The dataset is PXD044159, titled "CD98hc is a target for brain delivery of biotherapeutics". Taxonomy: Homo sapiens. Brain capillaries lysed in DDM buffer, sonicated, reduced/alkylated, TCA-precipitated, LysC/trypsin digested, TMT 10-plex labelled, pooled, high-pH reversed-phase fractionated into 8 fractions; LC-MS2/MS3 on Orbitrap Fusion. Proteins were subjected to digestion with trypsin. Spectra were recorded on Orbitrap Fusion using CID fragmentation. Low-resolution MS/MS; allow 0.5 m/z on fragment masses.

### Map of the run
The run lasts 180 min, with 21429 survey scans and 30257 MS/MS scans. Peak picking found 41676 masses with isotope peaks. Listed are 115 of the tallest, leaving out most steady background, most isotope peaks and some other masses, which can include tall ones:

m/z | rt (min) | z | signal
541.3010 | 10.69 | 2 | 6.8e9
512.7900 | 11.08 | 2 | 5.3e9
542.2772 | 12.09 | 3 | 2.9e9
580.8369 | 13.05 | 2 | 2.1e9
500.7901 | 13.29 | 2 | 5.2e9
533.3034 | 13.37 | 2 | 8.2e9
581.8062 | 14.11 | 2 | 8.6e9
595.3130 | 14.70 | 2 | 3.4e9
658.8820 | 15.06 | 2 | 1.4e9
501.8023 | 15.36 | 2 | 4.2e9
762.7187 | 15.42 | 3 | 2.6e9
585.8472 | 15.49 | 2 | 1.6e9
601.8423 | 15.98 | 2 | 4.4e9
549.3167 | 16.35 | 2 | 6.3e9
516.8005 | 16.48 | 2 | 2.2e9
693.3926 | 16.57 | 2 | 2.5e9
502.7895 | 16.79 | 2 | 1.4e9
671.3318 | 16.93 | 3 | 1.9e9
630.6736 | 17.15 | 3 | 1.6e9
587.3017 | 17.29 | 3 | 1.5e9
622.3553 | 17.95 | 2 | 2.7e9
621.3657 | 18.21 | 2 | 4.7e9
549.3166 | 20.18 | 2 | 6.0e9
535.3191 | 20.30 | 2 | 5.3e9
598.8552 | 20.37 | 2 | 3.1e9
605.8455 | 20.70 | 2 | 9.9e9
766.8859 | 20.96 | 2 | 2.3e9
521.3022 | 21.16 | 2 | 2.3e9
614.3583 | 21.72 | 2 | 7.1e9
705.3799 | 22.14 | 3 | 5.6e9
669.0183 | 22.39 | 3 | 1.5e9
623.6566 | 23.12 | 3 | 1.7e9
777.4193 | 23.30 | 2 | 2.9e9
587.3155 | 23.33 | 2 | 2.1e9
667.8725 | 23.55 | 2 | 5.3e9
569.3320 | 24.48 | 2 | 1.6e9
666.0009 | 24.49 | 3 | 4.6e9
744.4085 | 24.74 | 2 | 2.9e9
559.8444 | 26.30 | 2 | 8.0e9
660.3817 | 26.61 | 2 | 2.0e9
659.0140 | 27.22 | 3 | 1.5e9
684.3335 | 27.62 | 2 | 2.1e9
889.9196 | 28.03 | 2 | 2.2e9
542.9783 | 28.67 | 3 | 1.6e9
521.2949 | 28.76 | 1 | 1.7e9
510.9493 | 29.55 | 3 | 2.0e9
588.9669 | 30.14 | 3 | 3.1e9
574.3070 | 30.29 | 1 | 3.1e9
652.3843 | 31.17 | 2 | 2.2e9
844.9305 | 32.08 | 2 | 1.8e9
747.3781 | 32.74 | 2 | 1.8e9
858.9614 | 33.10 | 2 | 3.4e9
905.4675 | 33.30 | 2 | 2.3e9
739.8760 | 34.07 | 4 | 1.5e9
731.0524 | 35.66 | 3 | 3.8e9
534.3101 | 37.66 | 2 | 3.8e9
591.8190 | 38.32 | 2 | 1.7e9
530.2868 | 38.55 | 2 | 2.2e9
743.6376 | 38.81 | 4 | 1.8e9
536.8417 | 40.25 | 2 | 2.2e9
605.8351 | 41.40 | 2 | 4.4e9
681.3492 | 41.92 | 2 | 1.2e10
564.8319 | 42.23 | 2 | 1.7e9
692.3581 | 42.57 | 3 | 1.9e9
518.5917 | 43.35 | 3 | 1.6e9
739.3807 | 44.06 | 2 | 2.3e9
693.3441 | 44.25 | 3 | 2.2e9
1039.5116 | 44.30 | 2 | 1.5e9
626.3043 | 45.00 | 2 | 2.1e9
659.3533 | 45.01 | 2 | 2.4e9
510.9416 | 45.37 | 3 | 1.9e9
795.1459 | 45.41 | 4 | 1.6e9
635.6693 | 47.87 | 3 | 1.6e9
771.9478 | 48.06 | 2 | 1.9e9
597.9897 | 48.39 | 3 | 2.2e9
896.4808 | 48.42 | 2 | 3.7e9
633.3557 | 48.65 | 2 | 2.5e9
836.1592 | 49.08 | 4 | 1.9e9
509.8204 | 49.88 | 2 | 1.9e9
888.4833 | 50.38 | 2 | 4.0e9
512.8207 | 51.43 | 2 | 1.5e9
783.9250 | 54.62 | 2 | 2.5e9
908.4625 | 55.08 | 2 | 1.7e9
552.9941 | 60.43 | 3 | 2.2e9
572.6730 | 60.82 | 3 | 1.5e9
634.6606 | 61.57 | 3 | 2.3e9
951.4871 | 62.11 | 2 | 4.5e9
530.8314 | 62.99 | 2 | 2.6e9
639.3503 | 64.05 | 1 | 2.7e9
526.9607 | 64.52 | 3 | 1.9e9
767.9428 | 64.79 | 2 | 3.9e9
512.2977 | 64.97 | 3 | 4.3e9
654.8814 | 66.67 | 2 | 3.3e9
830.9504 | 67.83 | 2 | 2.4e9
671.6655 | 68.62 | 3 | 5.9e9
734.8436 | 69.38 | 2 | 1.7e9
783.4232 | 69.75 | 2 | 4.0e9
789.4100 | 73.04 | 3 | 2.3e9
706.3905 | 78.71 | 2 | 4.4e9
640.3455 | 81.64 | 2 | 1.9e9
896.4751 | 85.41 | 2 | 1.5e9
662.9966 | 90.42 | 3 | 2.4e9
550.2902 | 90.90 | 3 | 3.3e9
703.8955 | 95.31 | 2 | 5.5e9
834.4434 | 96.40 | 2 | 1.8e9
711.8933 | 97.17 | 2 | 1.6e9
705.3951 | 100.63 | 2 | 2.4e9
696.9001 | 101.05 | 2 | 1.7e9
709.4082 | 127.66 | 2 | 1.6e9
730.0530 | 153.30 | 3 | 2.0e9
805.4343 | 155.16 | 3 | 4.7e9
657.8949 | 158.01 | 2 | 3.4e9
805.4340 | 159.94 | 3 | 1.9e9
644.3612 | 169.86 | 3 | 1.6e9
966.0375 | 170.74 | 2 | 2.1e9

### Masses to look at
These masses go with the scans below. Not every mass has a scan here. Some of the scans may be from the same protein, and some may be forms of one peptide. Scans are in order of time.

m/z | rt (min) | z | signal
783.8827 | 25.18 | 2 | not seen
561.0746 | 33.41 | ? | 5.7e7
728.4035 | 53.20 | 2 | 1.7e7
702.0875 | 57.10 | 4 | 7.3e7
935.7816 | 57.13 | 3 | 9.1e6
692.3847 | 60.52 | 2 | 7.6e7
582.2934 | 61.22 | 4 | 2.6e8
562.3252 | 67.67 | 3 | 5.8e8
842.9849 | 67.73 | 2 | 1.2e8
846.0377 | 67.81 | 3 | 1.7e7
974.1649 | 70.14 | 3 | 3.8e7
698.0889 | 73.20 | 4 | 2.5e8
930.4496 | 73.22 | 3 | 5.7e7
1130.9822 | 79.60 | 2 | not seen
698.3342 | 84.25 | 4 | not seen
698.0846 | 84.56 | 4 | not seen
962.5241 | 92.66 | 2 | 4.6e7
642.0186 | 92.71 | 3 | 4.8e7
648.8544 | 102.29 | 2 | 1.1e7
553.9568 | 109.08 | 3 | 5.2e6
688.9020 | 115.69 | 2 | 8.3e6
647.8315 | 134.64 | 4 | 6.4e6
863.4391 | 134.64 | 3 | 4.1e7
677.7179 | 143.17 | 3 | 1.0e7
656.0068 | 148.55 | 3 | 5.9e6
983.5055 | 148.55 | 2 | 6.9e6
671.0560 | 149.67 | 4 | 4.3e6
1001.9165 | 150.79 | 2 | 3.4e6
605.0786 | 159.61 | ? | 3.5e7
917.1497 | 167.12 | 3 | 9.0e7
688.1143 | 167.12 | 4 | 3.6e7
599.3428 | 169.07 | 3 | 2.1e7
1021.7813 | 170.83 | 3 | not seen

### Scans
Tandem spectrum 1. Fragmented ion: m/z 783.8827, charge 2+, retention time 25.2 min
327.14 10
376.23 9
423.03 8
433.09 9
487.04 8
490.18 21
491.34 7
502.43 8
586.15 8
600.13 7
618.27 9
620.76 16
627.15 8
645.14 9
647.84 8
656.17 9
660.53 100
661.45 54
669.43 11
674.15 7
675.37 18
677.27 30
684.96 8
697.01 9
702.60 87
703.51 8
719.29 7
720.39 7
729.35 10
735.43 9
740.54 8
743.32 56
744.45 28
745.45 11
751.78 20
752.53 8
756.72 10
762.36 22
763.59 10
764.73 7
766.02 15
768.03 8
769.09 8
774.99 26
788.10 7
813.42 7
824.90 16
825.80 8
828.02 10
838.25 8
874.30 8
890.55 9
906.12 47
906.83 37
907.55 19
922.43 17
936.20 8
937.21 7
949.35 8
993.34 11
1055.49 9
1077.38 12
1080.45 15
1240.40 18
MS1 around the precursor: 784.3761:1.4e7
Proposed sequence: NVLC(cam)SAC(cam)SGQGGK(tmt) 0.99
Source protein: DnaJ homolog subfamily A member 2 (DNAJA2, O60884)
What each peak is:
376.23	y1
433.09	y2
490.18	y3
618.27	y4
675.37	y5
762.36	y6
922.43	y7
993.34	y8
1080.45	y9
1240.40	y10
620.76	y10++
677.27	y11++
327.14	b3
487.04	b4
645.14	b6
949.35	b9
1077.38	b10
627.15	b6-H2O
788.10	b7-NH3
874.30	b8-H2O
774.99	prec-H2O++
491.34	y3 iso1

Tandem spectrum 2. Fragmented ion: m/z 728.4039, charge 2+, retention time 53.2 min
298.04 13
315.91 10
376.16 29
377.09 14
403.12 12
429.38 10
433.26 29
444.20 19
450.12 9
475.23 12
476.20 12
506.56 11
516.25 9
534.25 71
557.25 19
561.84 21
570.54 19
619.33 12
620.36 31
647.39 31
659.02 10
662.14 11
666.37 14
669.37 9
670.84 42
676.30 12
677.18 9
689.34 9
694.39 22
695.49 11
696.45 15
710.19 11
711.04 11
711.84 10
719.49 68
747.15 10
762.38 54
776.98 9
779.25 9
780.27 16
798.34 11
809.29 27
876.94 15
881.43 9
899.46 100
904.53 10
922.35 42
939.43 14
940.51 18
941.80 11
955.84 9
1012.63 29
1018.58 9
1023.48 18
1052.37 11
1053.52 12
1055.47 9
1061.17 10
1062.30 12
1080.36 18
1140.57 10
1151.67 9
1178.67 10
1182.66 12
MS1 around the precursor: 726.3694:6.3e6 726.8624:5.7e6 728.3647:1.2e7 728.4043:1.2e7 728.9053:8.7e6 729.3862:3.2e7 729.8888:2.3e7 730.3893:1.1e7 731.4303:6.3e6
Proposed sequence: DTVQIHDITGK(tmt) 0.99
Source protein: Fibrinogen gamma chain (FGG, P02679)
What each peak is:
376.16	y1
433.26	y2
534.25	y3
647.39	y4
762.38	y5
899.46	y6
1012.63	y7
1140.57	y8
620.36	y9++
670.84	y10++
444.20	b4
557.25	b5
694.39	b6
809.29	b7
922.35	b8
1023.48	b9
516.25	y3-H2O
881.43	y6-H2O
298.04	b3-H2O
676.30	b6-H2O
719.49	prec-H2O++
695.49	b6 iso1

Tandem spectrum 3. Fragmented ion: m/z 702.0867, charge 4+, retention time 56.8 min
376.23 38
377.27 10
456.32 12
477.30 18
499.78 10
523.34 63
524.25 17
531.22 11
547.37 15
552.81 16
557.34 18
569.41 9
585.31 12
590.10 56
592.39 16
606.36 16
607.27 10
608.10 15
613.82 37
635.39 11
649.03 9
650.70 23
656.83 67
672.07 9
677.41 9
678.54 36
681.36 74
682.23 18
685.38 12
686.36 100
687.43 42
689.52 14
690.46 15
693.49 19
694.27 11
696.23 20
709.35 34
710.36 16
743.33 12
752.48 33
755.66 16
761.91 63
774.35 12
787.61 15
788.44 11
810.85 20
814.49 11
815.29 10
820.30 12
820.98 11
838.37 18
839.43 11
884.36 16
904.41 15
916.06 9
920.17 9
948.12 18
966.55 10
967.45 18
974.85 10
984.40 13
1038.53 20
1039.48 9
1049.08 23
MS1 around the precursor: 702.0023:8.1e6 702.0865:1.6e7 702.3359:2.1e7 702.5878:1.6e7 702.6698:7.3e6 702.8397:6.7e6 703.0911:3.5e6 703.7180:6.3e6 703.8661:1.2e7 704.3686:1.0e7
Proposed sequence: (tmt)-SQLESHSDQNM(ox)HQAEEWFK(tmt) 0.99
Source protein: Neurofilament medium polypeptide (NEFM, P07197)
What each peak is:
376.23	y1
523.34	y2
709.35	y3
838.37	y4
967.45	y5
1038.53	y6
904.41	y12++
948.12	y13++
774.35	b5
456.32	b6++
499.78	b7++
557.34	b8++
678.54	b10++
820.30	b12++
884.36	b13++
590.10	b13+++
920.17	b14++
613.82	b14+++
984.40	b15++
656.83	b15+++
1049.08	b16++
761.91	b17+++
377.27	y1 iso1
524.25	y2 iso1
710.36	y3 iso1
839.43	y4 iso1
1039.48	y6 iso1

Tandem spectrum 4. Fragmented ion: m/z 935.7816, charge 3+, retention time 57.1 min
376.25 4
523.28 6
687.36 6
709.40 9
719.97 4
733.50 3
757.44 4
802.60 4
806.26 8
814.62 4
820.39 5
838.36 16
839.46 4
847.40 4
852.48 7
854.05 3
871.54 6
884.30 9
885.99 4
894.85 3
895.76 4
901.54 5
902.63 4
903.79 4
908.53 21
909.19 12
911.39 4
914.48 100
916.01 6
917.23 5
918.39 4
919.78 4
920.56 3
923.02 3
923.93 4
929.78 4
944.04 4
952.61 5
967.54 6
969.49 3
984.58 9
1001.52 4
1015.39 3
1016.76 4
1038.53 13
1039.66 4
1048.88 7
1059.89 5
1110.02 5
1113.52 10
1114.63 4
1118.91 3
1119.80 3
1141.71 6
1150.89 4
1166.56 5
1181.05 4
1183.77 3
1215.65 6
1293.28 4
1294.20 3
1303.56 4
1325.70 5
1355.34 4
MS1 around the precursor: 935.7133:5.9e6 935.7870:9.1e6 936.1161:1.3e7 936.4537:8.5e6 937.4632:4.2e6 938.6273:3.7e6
Same neutral mass as scan 3, in a different charge state and at about the same time. The peaks in common include scan 3's b13++, b15++, y1, y2, y3, y4, y5 and y6.
Proposed sequence: (tmt)-SQLESHSDQNM(ox)HQAEEWFK(tmt) 0.99
Source protein: Neurofilament medium polypeptide (NEFM, P07197)
What each peak is:
376.25	y1
523.28	y2
709.40	y3
838.36	y4
967.54	y5
1038.53	y6
1166.56	y7
1303.56	y8
1181.05	y17++
687.36	b4
1113.52	b8
884.30	b13++
984.58	b15++
1215.65	b18++
839.46	y4 iso1
1039.66	y6 iso1
1114.63	b8 iso1

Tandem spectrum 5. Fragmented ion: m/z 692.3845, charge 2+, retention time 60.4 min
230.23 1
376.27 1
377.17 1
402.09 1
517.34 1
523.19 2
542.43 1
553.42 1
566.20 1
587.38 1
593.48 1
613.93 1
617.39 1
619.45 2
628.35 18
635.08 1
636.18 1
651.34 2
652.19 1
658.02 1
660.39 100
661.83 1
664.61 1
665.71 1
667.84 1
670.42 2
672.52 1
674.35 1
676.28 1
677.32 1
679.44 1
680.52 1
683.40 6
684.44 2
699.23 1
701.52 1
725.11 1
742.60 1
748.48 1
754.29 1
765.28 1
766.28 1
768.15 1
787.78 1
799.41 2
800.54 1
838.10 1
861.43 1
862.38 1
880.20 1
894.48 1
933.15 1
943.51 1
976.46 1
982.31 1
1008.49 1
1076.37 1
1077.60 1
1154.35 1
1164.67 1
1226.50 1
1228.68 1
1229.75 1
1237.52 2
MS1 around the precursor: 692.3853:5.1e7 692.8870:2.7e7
Proposed sequence: (tmt)-M(ox)LEEIM(ox)K(tmt) 0.90
Source protein: Fibrinogen gamma chain (FGG, P02679)
What each peak is:
683.40	prec-H2O++

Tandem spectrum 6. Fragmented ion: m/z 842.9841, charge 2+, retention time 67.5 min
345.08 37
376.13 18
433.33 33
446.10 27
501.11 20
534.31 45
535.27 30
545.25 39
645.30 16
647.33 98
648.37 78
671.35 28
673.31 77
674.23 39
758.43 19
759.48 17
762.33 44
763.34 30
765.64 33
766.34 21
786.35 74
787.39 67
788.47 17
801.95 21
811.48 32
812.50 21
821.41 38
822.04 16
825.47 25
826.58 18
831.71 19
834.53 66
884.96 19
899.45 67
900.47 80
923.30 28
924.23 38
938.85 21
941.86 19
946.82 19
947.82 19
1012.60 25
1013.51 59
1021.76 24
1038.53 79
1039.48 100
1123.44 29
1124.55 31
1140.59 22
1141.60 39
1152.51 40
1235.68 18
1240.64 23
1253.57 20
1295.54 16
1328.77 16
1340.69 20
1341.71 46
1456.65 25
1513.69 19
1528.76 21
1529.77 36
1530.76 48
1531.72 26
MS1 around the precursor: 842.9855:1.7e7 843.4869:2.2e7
Compared with scan 2, the neutral mass is about 229.16 Da heavier. The peaks in common include that scan's y1, y2, y3, y4, y5, y6, y7 and y8. Moved by the same mass: that scan's b4 to 673.31, b5 to 786.35, b7 to 1038.53.
Proposed sequence: (tmt)-DTVQIHDITGK(tmt) 0.99
Source protein: Fibrinogen gamma chain (FGG, P02679)
What each peak is:
376.13	y1
433.33	y2
534.31	y3
647.33	y4
762.33	y5
899.45	y6
1012.60	y7
1140.59	y8
1340.69	y10
671.35	y10++
345.08	b1
446.10	b2
545.25	b3
673.31	b4
786.35	b5
1038.53	b7
1235.68	b9-NH3
645.30	a4
758.43	a5
674.23	b4 iso1

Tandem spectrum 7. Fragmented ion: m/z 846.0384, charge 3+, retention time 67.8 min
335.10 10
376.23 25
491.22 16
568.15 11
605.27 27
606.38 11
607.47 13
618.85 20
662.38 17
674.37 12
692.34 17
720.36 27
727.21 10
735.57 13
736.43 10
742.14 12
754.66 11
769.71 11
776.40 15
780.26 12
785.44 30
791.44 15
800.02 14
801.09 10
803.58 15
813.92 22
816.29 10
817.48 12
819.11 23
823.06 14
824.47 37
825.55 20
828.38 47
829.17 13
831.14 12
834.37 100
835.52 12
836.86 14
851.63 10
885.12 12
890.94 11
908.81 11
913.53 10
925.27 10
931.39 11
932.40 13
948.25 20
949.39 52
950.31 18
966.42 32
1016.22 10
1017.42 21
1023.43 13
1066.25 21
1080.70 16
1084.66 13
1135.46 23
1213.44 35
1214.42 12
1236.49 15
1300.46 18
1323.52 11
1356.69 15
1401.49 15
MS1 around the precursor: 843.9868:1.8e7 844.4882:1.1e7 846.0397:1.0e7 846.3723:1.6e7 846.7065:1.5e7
Proposed sequence: FFTSHNGM(ox)QFSTWDNDNDK(tmt) 0.99
Source protein: Fibrinogen gamma chain (FGG, P02679)
What each peak is:
376.23	y1
491.22	y2
605.27	y3
720.36	y4
834.37	y5
949.39	y6
1135.46	y7
1236.49	y8
618.85	y8++
1323.52	y9
662.38	y9++
800.02	y11++
1213.44	b10
607.47	b10++
1300.46	b11
1401.49	b12
908.81	b15++
966.42	b16++
1023.43	b17++
816.29	y5-H2O
931.39	y6-H2O
932.40	y6-NH3
692.34	b12-H2O++
785.44	b13-H2O++
606.38	y3 iso1
835.52	y5 iso1
950.31	y6 iso1
1214.42	b10 iso1

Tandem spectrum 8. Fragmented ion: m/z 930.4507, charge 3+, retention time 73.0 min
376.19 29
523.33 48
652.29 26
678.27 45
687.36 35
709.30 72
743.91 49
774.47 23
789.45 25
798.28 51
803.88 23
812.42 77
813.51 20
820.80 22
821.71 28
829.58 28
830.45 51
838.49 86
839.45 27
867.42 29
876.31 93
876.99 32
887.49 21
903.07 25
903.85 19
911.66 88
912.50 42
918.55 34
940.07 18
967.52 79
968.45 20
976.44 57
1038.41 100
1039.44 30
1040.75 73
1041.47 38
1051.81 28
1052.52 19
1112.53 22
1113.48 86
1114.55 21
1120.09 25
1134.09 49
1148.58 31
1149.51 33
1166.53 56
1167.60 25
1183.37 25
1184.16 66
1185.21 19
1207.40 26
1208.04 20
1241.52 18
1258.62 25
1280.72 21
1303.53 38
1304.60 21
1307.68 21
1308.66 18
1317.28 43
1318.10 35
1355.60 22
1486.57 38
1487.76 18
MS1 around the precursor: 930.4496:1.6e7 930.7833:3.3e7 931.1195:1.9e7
Compared with scan 3, this peptide measures about 15.99 Da lighter. The peaks in common include scan 3's b5, b10++, y1, y2, y3, y4, y5 and y6. Shifted by that mass, divided by the ion's charge: that scan's b12++ to 812.42, b13++ to 876.31, b15++ to 976.44, b16++ to 1040.75, y13++ to 940.07.
Proposed sequence: (tmt)-SQLESHSDQNMHQAEEWFK(tmt) 0.99
Source protein: Neurofilament medium polypeptide (NEFM, P07197)
What each peak is:
376.19	y1
523.33	y2
709.30	y3
838.49	y4
967.52	y5
1038.41	y6
1166.53	y7
1303.53	y8
652.29	y8++
940.07	y13++
1051.81	y15++
687.36	b4
774.47	b5
1113.48	b8
1241.52	b9
1355.60	b10
678.27	b10++
1486.57	b11
743.91	b11++
812.42	b12++
876.31	b13++
976.44	b15++
1040.75	b16++
1134.09	b17++
1207.40	b18++
887.49	y12-H2O++
867.42	b13-H2O++
903.07	b14-H2O++
911.66	b14++ or b6
839.45	y4 iso1
968.45	y5 iso1
1039.44	y6 iso1
1114.55	b8 iso1
1167.60	y7 iso1
1304.60	y8 iso1
1487.76	b11 iso1

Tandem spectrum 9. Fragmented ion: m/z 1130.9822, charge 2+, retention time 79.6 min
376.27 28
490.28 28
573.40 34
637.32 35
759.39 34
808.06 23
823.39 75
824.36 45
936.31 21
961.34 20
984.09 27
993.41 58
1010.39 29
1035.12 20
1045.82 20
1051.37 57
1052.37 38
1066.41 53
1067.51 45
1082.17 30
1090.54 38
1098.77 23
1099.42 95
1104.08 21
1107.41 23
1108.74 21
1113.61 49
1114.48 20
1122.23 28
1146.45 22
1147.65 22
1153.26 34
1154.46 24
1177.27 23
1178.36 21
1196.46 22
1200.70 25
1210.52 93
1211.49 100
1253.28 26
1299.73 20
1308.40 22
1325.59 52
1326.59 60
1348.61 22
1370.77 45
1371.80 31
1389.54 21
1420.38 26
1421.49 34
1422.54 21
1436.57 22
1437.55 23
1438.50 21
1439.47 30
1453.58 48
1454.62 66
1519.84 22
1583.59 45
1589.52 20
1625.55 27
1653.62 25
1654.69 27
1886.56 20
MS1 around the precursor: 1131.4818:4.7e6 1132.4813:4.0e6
Proposed sequence: FEGNC(cam)AEQDGSGWWM(ox)NK(tmt) 0.99
Source protein: Fibrinogen gamma chain (FGG, P02679)
What each peak is:
376.27	y1
490.28	y2
637.32	y3
823.39	y4
1066.41	y6
1210.52	y8
1325.59	y9
1453.58	y10
1653.62	y12
993.41	y15++
936.31	b8
1051.37	b9
1438.50	b13
1436.57	y10-NH3
984.09	y15-H2O++
1177.27	b11-H2O
1420.38	b13-H2O
1421.49	b13-NH3
1122.23	prec-H2O++
824.36	y4 iso1
1052.37	b9 iso1
1067.51	y6 iso1
1422.54	b13-NH3 iso1
1437.55	y10-NH3 iso1
1654.69	y12 iso1

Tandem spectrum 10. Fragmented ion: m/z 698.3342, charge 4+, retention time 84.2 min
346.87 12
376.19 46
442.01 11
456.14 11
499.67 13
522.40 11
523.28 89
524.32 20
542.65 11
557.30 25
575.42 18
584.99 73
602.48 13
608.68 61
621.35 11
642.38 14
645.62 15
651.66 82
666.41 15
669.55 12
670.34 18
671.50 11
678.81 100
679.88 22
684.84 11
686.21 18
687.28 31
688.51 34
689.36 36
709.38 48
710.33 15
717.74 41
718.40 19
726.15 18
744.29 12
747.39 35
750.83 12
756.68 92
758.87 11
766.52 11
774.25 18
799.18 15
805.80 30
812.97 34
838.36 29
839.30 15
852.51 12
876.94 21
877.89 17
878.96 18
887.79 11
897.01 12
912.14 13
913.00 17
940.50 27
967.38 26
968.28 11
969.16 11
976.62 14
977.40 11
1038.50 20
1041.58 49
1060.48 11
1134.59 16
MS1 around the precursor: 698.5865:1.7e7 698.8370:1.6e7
Relative to scan 8, this peptide measures about 0.98 Da heavier. Shared peaks include that scan's b17++, y1, y2, y3, y4, y5, y6 and y13++.
Proposed sequence: (tmt)-SQLESHSDQN(deam)MHQAEEWFK(tmt) 0.85; (tmt)-SQLESHSDQ(deam)NMHQAEEWFK(tmt) 0.10
Too few site-determining ions to place the modification firmly.
Source protein: Neurofilament medium polypeptide (NEFM, P07197)
What each peak is under the best match:
376.19	y1
523.28	y2
709.38	y3
838.36	y4
967.38	y5
1038.50	y6
717.74	y9++
897.01	y12++
940.50	y13++
687.28	b4
774.25	b5
456.14	b6++
499.67	b7++
557.30	b8++
621.35	b9++
678.81	b10++
744.29	b11++
812.97	b12++
876.94	b13++
584.99	b13+++
608.68	b14+++
651.66	b15+++
1041.58	b16++
1134.59	b17++
756.68	b17+++
805.80	b18+++
524.32	y2 iso1
710.33	y3 iso1
968.28	y5 iso1

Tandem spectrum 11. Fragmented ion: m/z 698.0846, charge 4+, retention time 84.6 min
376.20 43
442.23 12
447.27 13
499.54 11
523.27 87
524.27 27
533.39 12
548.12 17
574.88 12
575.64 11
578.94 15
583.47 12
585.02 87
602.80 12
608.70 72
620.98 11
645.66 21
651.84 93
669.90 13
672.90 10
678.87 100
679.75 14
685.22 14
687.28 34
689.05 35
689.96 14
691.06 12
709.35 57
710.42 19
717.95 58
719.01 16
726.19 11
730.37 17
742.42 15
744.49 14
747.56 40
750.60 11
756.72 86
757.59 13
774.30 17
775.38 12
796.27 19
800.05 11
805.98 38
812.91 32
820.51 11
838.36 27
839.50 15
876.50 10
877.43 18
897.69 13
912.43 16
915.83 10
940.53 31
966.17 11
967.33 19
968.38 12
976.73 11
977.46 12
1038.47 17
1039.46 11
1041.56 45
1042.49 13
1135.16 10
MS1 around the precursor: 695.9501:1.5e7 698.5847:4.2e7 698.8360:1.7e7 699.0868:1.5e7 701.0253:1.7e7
The same neutral mass as scan 8, at another charge, but 12 min later. Shared peaks include that scan's b4, b5, b13++, y1, y2, y3, y4 and y6.
Proposed sequence: (tmt)-SQLESHSDQNMHQAEEWFK(tmt) 0.90
Source protein: Neurofilament medium polypeptide (NEFM, P07197)
What each peak is:
376.20	y1
523.27	y2
709.35	y3
838.36	y4
1038.47	y6
717.95	y9++
687.28	b4
774.30	b5
876.50	b13++
967.33	y5 or b15-H2O++
524.27	y2 iso1
710.42	y3 iso1
839.50	y4 iso1
1039.46	y6 iso1

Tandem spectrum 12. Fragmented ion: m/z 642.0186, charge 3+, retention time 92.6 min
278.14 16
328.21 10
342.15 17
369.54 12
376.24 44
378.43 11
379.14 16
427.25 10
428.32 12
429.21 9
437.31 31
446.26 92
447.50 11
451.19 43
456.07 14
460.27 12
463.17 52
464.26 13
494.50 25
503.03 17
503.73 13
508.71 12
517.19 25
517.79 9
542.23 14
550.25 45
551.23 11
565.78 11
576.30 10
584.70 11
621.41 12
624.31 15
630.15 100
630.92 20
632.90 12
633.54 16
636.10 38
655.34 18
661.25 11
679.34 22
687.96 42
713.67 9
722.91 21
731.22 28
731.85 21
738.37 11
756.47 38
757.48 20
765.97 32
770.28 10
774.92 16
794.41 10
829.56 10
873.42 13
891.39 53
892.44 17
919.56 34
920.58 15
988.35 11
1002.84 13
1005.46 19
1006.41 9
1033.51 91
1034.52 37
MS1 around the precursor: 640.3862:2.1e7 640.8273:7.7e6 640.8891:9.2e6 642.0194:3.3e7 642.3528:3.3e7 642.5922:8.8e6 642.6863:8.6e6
Proposed sequence: (tmt)-AIQLTYNPDESSK(tmt) 0.99
Source protein: Fibrinogen gamma chain (FGG, P02679)
What each peak is:
376.24	y1
463.17	y2
550.25	y3
679.34	y4
794.41	y5
891.39	y6
446.26	y6++
1005.46	y7
503.73	y7++
584.70	y8++
542.23	b3
655.34	b4
756.47	b5
919.56	b6
460.27	b6++
1033.51	b7
517.19	b7++
565.78	b8++
687.96	b10++
731.22	b11++
774.92	b12++
451.19	b6-H2O++
765.97	b12-H2O++
636.10	prec-H2O+++
464.26	y2 iso1
551.23	y3 iso1
757.48	b5 iso1
892.44	y6 iso1
920.58	b6 iso1
1006.41	y7 iso1
1034.52	b7 iso1

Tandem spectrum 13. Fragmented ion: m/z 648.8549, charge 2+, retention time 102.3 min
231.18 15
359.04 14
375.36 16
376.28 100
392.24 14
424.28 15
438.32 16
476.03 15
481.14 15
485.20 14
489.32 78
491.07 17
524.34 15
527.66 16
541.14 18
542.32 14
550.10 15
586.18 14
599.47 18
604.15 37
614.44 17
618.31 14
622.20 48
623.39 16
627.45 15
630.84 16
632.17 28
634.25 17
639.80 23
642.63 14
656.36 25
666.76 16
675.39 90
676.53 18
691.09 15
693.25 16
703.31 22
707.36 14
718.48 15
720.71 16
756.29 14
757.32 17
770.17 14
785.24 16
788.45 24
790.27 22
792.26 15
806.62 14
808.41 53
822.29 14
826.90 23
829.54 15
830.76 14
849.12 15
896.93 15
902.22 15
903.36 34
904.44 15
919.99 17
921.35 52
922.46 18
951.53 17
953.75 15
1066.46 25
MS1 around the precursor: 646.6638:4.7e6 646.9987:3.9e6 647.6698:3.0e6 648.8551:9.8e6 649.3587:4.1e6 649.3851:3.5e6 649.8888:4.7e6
Proposed sequence: TEDYLWLK(tmt) 0.99
Source protein: Nuclear pore complex protein Nup93 (NUP93, Q8N1F7)
What each peak is:
376.28	y1
489.32	y2
675.39	y3
788.45	y4
951.53	y5
1066.46	y6
231.18	b2
622.20	b5
808.41	b6
921.35	b7
491.07	b4-H2O
604.15	b5-H2O
790.27	b6-H2O
903.36	b7-H2O
639.80	prec-H2O++
623.39	b5 iso1
676.53	y3 iso1
904.44	b7-H2O iso1
922.46	b7 iso1

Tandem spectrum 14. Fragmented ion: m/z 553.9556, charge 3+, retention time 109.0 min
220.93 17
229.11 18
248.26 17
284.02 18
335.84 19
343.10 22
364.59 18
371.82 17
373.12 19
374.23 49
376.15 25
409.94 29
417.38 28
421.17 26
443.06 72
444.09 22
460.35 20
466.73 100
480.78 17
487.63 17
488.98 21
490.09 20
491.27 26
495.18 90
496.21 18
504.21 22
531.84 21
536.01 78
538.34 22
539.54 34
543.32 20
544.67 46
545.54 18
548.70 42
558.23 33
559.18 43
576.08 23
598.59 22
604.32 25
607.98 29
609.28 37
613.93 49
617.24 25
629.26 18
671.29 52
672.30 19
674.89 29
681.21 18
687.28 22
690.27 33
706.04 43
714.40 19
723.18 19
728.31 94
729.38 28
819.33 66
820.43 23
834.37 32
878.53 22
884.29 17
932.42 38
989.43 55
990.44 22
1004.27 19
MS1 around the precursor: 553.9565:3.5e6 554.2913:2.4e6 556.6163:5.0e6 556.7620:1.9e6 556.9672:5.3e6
Proposed sequence: (tmt)-ELESMIGIDPGNR 0.90
Source protein: D-glutamate cyclase, mitochondrial (DGLUCY, Q7Z3D6)
What each peak is:
443.06	y4
558.23	y5
671.29	y6
728.31	y7
364.59	y7++
421.17	y8++
819.33	b5
932.42	b6
466.73	b6++
989.43	b7
495.18	b7++
609.28	b9++
444.09	y4 iso1
672.30	y6 iso1
729.38	y7 iso1
820.43	b5 iso1
990.44	b7 iso1

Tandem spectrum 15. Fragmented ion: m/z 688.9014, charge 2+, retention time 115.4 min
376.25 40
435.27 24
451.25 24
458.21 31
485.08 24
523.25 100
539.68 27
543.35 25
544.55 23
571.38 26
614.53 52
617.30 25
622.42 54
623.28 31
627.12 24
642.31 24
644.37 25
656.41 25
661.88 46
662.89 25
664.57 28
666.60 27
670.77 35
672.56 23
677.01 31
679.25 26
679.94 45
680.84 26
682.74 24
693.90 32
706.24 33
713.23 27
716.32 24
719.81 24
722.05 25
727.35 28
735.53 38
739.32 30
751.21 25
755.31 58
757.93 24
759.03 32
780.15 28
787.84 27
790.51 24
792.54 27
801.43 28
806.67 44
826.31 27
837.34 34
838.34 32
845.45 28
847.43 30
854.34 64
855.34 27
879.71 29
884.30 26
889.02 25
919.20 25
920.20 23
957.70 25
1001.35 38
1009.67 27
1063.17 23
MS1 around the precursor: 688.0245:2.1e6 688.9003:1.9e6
Proposed sequence: VDDQIAIVFK(tmt) 0.99
Source protein: Serine/threonine-protein phosphatase 2A activator (PTPA, Q15257)
What each peak is:
376.25	y1
523.25	y2
622.42	y3
735.53	y4
806.67	y5
458.21	b4
571.38	b5
642.31	b6
755.31	b7
854.34	b8
1001.35	b9
679.94	prec-H2O++
855.34	b8 iso1

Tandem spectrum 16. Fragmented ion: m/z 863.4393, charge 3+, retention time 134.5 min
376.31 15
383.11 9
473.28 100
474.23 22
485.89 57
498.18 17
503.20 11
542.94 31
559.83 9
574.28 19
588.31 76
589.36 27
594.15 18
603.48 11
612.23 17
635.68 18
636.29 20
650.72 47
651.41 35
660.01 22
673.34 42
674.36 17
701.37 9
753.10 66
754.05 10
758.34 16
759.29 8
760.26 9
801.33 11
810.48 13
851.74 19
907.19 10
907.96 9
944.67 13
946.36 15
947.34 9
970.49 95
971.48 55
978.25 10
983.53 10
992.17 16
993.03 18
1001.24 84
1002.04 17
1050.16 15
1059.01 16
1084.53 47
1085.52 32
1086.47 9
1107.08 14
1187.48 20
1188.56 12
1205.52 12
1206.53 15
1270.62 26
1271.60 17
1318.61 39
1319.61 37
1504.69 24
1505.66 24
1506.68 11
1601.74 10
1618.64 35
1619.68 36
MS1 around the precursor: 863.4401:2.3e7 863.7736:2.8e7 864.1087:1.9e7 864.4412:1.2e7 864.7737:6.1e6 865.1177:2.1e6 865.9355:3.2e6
Proposed sequence: (tmt)-C(cam)IAVGESDGSIWNPDGIDPK(tmt) 0.99
Source protein: Glutamate dehydrogenase 1, mitochondrial (GLUD1, P00367) (or a close relative)
What each peak is:
376.31	y1
473.28	y2
588.31	y3
701.37	y4
758.34	y5
970.49	y7
485.89	y7++
1084.53	y8
542.94	y8++
1270.62	y9
503.20	b2
574.28	b3
673.34	b4
946.36	b7
559.83	b9++
1205.52	b10
603.48	b10++
1318.61	b11
660.01	b11++
1504.69	b12
753.10	b12++
1618.64	b13
944.67	b16++
1001.24	b17++
1107.08	b19++
1187.48	b10-H2O
650.72	b11-H2O++
1601.74	b13-NH3
992.17	b17-H2O++
474.23	y2 iso1
589.36	y3 iso1
674.36	b4 iso1
759.29	y5 iso1
947.34	b7 iso1
971.48	y7 iso1
1085.52	y8 iso1
1188.56	b10-H2O iso1
1271.60	y9 iso1
1319.61	b11 iso1
1505.66	b12 iso1
1619.68	b13 iso1

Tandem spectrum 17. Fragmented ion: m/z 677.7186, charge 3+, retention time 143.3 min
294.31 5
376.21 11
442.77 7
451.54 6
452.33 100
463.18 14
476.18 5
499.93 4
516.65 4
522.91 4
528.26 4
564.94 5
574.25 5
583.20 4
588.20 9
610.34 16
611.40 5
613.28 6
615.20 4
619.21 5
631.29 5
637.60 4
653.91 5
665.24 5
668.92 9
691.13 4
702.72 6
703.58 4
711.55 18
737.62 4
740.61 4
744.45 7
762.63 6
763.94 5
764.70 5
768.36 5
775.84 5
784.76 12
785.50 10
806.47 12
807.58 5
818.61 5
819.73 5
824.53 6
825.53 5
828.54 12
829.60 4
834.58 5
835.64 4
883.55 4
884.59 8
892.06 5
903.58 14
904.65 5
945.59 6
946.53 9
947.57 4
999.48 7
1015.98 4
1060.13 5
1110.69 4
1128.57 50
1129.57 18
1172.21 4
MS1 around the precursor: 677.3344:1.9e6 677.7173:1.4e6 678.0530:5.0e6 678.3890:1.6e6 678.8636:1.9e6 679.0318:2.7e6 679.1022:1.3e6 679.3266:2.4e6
Proposed sequence: (tmt)-IVVEDVDEPPVFSK(tmt) 0.99
Source protein: Cadherin-6 (CDH6, P55285)
What each peak is:
376.21	y1
463.18	y2
610.34	y3
806.47	y5
903.58	y6
452.33	y6++
574.25	y8++
785.50	b5
884.59	b6
999.48	b7
1128.57	b8
711.55	b11++
784.76	b12++
828.54	b13++
611.40	y3 iso1
807.58	y5 iso1
904.65	y6 iso1
1129.57	b8 iso1

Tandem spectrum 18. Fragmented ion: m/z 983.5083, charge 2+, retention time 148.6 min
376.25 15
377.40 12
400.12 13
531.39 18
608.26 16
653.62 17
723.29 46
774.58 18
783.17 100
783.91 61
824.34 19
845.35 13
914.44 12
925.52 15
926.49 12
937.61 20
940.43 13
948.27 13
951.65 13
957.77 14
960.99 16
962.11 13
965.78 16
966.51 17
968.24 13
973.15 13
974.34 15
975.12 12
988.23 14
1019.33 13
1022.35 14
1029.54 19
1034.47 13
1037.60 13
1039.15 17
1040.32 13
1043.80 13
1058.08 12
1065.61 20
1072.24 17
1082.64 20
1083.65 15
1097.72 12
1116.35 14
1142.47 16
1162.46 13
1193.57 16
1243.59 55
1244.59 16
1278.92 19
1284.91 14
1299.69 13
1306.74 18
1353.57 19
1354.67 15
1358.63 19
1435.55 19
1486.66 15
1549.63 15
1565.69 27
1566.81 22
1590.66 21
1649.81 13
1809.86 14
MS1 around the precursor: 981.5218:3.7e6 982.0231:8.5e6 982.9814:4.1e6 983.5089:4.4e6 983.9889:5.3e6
Proposed sequence: (tmt)-SYQDTIQQLENELR 0.99
Source protein: Neurofilament medium polypeptide (NEFM, P07197)
What each peak is:
531.39	y4
1029.54	y8
1142.47	y9
1243.59	y10
1358.63	y11
1486.66	y12
1649.81	y13
608.26	b3
723.29	b4
824.34	b5
937.61	b6
1065.61	b7
1193.57	b8
1306.74	b9
1435.55	b10
1549.63	b11
400.12	y3-NH3
974.34	prec-H2O++
1244.59	y10 iso1

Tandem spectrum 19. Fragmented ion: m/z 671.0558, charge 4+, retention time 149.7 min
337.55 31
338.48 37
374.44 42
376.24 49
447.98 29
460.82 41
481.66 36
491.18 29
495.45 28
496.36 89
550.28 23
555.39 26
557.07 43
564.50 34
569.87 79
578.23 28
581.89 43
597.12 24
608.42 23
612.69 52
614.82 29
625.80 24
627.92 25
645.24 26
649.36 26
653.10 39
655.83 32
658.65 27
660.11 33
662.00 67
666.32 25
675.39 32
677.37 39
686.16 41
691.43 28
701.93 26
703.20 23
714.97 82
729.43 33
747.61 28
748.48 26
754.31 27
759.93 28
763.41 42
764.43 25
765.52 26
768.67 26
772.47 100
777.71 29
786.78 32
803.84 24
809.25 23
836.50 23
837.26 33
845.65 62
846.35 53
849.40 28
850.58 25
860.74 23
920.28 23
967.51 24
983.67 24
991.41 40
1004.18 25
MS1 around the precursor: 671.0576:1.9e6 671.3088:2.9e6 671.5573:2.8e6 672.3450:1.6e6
Proposed sequence: (tmt)-FAGGDAGDAFDGFDFGDDPSDK(tmt) 0.99
Source protein: Fibrinogen gamma chain (FGG, P02679)
What each peak is:
376.24	y1
491.18	y2
578.23	y3
675.39	y4
555.39	y8++
714.97	y11++
772.47	y12++
845.65	y13++
967.51	y16++
677.37	b5
920.28	b8
991.41	b9
655.83	b12++
729.43	b13++
786.78	b14++
860.74	b15++
1004.18	b18++
649.36	a5

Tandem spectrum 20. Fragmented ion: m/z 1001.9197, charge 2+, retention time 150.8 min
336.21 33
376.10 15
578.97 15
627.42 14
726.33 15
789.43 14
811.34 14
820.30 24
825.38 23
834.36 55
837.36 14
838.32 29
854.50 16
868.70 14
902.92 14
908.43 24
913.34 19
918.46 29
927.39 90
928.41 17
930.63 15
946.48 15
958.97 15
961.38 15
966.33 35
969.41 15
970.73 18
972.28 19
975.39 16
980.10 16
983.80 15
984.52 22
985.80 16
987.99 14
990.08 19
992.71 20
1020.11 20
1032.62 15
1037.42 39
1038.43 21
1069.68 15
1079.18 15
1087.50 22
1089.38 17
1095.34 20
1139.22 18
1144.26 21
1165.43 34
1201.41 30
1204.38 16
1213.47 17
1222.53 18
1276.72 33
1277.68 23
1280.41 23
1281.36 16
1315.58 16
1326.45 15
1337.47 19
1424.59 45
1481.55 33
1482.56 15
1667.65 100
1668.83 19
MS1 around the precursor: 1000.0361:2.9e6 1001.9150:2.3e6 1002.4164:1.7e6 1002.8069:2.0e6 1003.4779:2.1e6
Proposed sequence: (tmt)-FEGNC(cam)AEQDGSGWWM 0.99
Source protein: Fibrinogen gamma chain (FGG, P02679)
What each peak is:
336.21	y2
838.32	y7
966.33	y8
1095.34	y9
1326.45	y11
837.36	b5
908.43	b6
1037.42	b7
1165.43	b8
1280.41	b9
1337.47	b10
1424.59	b11
1481.55	b12
1667.65	b13
820.30	b5-NH3 or y7-H2O
1038.43	b7 iso1
1281.36	b9 iso1
1482.56	b12 iso1
1668.83	b13 iso1

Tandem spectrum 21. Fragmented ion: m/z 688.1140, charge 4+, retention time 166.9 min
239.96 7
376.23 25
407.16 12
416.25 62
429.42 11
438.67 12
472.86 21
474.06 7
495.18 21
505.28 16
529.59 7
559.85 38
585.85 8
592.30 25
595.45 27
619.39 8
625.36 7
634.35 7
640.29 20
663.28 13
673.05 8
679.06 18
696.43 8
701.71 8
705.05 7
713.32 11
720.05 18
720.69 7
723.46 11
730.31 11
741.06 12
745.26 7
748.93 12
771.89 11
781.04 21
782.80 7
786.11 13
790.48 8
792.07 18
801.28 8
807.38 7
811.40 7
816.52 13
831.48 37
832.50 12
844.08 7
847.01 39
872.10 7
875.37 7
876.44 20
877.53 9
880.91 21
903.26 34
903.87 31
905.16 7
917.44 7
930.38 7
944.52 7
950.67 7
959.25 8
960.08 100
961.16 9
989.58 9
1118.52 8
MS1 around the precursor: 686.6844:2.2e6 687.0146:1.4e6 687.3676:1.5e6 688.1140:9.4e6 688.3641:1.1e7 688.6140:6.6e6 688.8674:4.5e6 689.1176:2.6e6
Proposed sequence: (tmt)-PYEGSILEADC(cam)DILIPAASEK(tmt) 0.99
Source protein: Glutamate dehydrogenase 1, mitochondrial (GLUD1, P00367)
What each peak is:
376.23	y1
505.28	y2
592.30	y3
663.28	y4
831.48	y6
416.25	y6++
944.52	y7
472.86	y7++
585.85	y9++
723.46	y11++
781.04	y12++
816.52	y13++
880.91	y14++
619.39	b3
876.44	b6
989.58	b7
1118.52	b8
559.85	b8++
595.45	b9++
790.48	b12++
847.01	b13++
903.26	b14++
960.08	b15++
634.35	y10-H2O++
771.89	y12-H2O++
807.38	y13-H2O++
872.10	y14-H2O++
745.26	b5-H2O
832.50	y6 iso1
877.53	b6 iso1

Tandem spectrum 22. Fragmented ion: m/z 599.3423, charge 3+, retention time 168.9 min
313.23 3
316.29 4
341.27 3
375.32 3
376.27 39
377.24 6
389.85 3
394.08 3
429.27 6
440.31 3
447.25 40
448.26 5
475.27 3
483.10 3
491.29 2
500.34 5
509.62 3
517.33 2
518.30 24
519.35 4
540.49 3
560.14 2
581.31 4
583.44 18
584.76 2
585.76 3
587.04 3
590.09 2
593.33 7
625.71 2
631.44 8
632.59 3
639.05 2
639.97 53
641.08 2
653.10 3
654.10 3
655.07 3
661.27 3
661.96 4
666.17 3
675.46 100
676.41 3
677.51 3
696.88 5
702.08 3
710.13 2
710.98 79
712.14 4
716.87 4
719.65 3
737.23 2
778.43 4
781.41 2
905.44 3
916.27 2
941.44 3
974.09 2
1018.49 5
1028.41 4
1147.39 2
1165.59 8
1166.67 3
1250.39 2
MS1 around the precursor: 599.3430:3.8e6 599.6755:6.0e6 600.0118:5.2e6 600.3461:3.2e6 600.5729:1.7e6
Proposed sequence: HLVDPIDDLFLAAK(tmt) 0.99
Source protein: D-glutamate cyclase, mitochondrial (DGLUCY, Q7Z3D6)
What each peak is:
376.27	y1
447.25	y2
518.30	y3
631.44	y4
778.43	y5
905.44	b8
1018.49	b9
1165.59	b10
583.44	b10++
639.97	b11++
710.98	b13++
429.27	y2-H2O
500.34	y3-H2O
675.46	b12++ or b6
377.24	y1 iso1
448.26	y2 iso1
519.35	y3 iso1
632.59	y4 iso1
1166.67	b10 iso1

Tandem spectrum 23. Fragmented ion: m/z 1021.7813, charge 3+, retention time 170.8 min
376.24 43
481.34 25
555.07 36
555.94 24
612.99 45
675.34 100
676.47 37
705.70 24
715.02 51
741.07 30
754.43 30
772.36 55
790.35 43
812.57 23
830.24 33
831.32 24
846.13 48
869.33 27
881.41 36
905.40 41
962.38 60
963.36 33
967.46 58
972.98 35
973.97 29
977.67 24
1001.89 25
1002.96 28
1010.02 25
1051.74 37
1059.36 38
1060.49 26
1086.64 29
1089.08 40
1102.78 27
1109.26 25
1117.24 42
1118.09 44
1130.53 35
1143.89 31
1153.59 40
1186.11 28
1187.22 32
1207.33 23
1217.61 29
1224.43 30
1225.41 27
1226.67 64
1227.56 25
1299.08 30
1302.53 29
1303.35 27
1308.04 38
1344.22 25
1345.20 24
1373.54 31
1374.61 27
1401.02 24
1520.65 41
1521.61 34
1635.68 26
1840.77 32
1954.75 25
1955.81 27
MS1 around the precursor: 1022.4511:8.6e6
Against scan 19, the neutral mass is about 382.13 Da heavier. Shared peaks include that scan's y1, y4, y11++, y13++ and y16++. Moved by the same mass, divided by the ion's charge: scan 19's b5 to 1059.36 (b10 here), b8 to 1302.53 (b13 here), b9 to 1373.54 (b14 here), b15++ to 1051.74 (b20++ here).
Proposed sequence: LTYAYFAGGDAGDAFDGFDFGDDPSDK(tmt) 0.99
Source protein: Fibrinogen gamma chain (FGG, P02679)
What each peak is:
376.24	y1
675.34	y4
790.35	y5
905.40	y6
962.38	y7
1224.43	y9
612.99	y9++
715.02	y11++
846.13	y13++
881.41	y14++
967.46	y16++
1002.96	y17++
1089.08	y19++
1117.24	y20++
1226.67	y22++
1308.04	y23++
830.24	b7
1059.36	b10
1130.53	b11
1302.53	b13
1373.54	b14
1520.65	b15
1635.68	b16
1954.75	b19
1051.74	b20++
1217.61	y22-H2O++
869.33	b8-H2O
1186.11	b23-H2O++
772.36	y12++ or y5-H2O
676.47	y4 iso1
963.36	y7 iso1
1225.41	y9 iso1
1303.35	b13 iso1
1374.61	b14 iso1
1521.61	b15 iso1
1955.81	b19 iso1

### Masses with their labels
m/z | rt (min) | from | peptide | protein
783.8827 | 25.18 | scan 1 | NVLC(cam)SAC(cam)SGQGGK(tmt) | DNAJA2
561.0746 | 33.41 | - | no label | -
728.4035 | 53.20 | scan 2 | DTVQIHDITGK(tmt) | FGG
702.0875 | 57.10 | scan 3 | (tmt)-SQLESHSDQNM(ox)HQAEEWFK(tmt) | NEFM
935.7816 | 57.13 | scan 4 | (tmt)-SQLESHSDQNM(ox)HQAEEWFK(tmt) | NEFM
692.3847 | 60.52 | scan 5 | (tmt)-M(ox)LEEIM(ox)K(tmt) | FGG
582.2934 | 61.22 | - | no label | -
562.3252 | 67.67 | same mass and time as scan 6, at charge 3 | (tmt)-DTVQIHDITGK(tmt) | FGG
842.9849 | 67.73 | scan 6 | (tmt)-DTVQIHDITGK(tmt) | FGG
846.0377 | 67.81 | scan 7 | FFTSHNGM(ox)QFSTWDNDNDK(tmt) | FGG
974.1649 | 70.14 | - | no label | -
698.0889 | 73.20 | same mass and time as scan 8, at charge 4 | (tmt)-SQLESHSDQNMHQAEEWFK(tmt) | NEFM
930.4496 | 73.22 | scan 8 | (tmt)-SQLESHSDQNMHQAEEWFK(tmt) | NEFM
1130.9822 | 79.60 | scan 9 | FEGNC(cam)AEQDGSGWWM(ox)NK(tmt) | FGG
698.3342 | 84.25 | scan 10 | (tmt)-SQLESHSDQN(deam)MHQAEEWFK(tmt) (site uncertain) | NEFM
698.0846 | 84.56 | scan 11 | (tmt)-SQLESHSDQNMHQAEEWFK(tmt) | NEFM
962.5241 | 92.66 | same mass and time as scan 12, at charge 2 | (tmt)-AIQLTYNPDESSK(tmt) | FGG
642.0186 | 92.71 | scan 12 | (tmt)-AIQLTYNPDESSK(tmt) | FGG
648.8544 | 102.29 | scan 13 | TEDYLWLK(tmt) | NUP93
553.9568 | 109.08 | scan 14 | (tmt)-ELESMIGIDPGNR | DGLUCY
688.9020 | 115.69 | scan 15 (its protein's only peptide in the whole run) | VDDQIAIVFK(tmt) | PTPA (rests on one peptide)
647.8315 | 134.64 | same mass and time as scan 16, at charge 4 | (tmt)-C(cam)IAVGESDGSIWNPDGIDPK(tmt) | GLUD1 (or a close relative)
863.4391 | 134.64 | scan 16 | (tmt)-C(cam)IAVGESDGSIWNPDGIDPK(tmt) | GLUD1 (or a close relative)
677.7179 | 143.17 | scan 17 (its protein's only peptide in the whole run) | (tmt)-IVVEDVDEPPVFSK(tmt) | CDH6 (rests on one peptide)
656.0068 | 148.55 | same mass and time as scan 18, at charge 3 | (tmt)-SYQDTIQQLENELR | NEFM
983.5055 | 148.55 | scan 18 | (tmt)-SYQDTIQQLENELR | NEFM
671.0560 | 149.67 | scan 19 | (tmt)-FAGGDAGDAFDGFDFGDDPSDK(tmt) | FGG
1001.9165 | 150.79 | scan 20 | (tmt)-FEGNC(cam)AEQDGSGWWM | FGG
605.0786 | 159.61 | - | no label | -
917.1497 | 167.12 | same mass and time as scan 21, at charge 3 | (tmt)-PYEGSILEADC(cam)DILIPAASEK(tmt) | GLUD1
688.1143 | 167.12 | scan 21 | (tmt)-PYEGSILEADC(cam)DILIPAASEK(tmt) | GLUD1
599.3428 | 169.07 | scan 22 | HLVDPIDDLFLAAK(tmt) | DGLUCY
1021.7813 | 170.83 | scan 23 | LTYAYFAGGDAGDAFDGFDFGDDPSDK(tmt) | FGG

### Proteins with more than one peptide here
- Scans 2, 5, 6, 7, 9, 12, 19, 20 and 23: 8 peptides of Fibrinogen gamma chain (FGG, P02679). These scans cover residues 89-101, 115-121, 167-177 and 302-364 of its 453 residues.
- Scans 3, 4, 8, 10, 11 and 18: 2 peptides of Neurofilament medium polypeptide (NEFM, P07197). These scans cover residues 275-293 and 358-371 of its 916 residues.
- Scans 14 and 22: 2 peptides of D-glutamate cyclase, mitochondrial (DGLUCY, Q7Z3D6). These scans cover residues 297-309 and 455-468 of its 616 residues.
- Scans 16 and 21: 2 peptides of Glutamate dehydrogenase 1, mitochondrial (GLUD1, P00367). These scans cover residues 327-346 and 366-386 of its 558 residues. 1 of the peptides could also come from a close relative.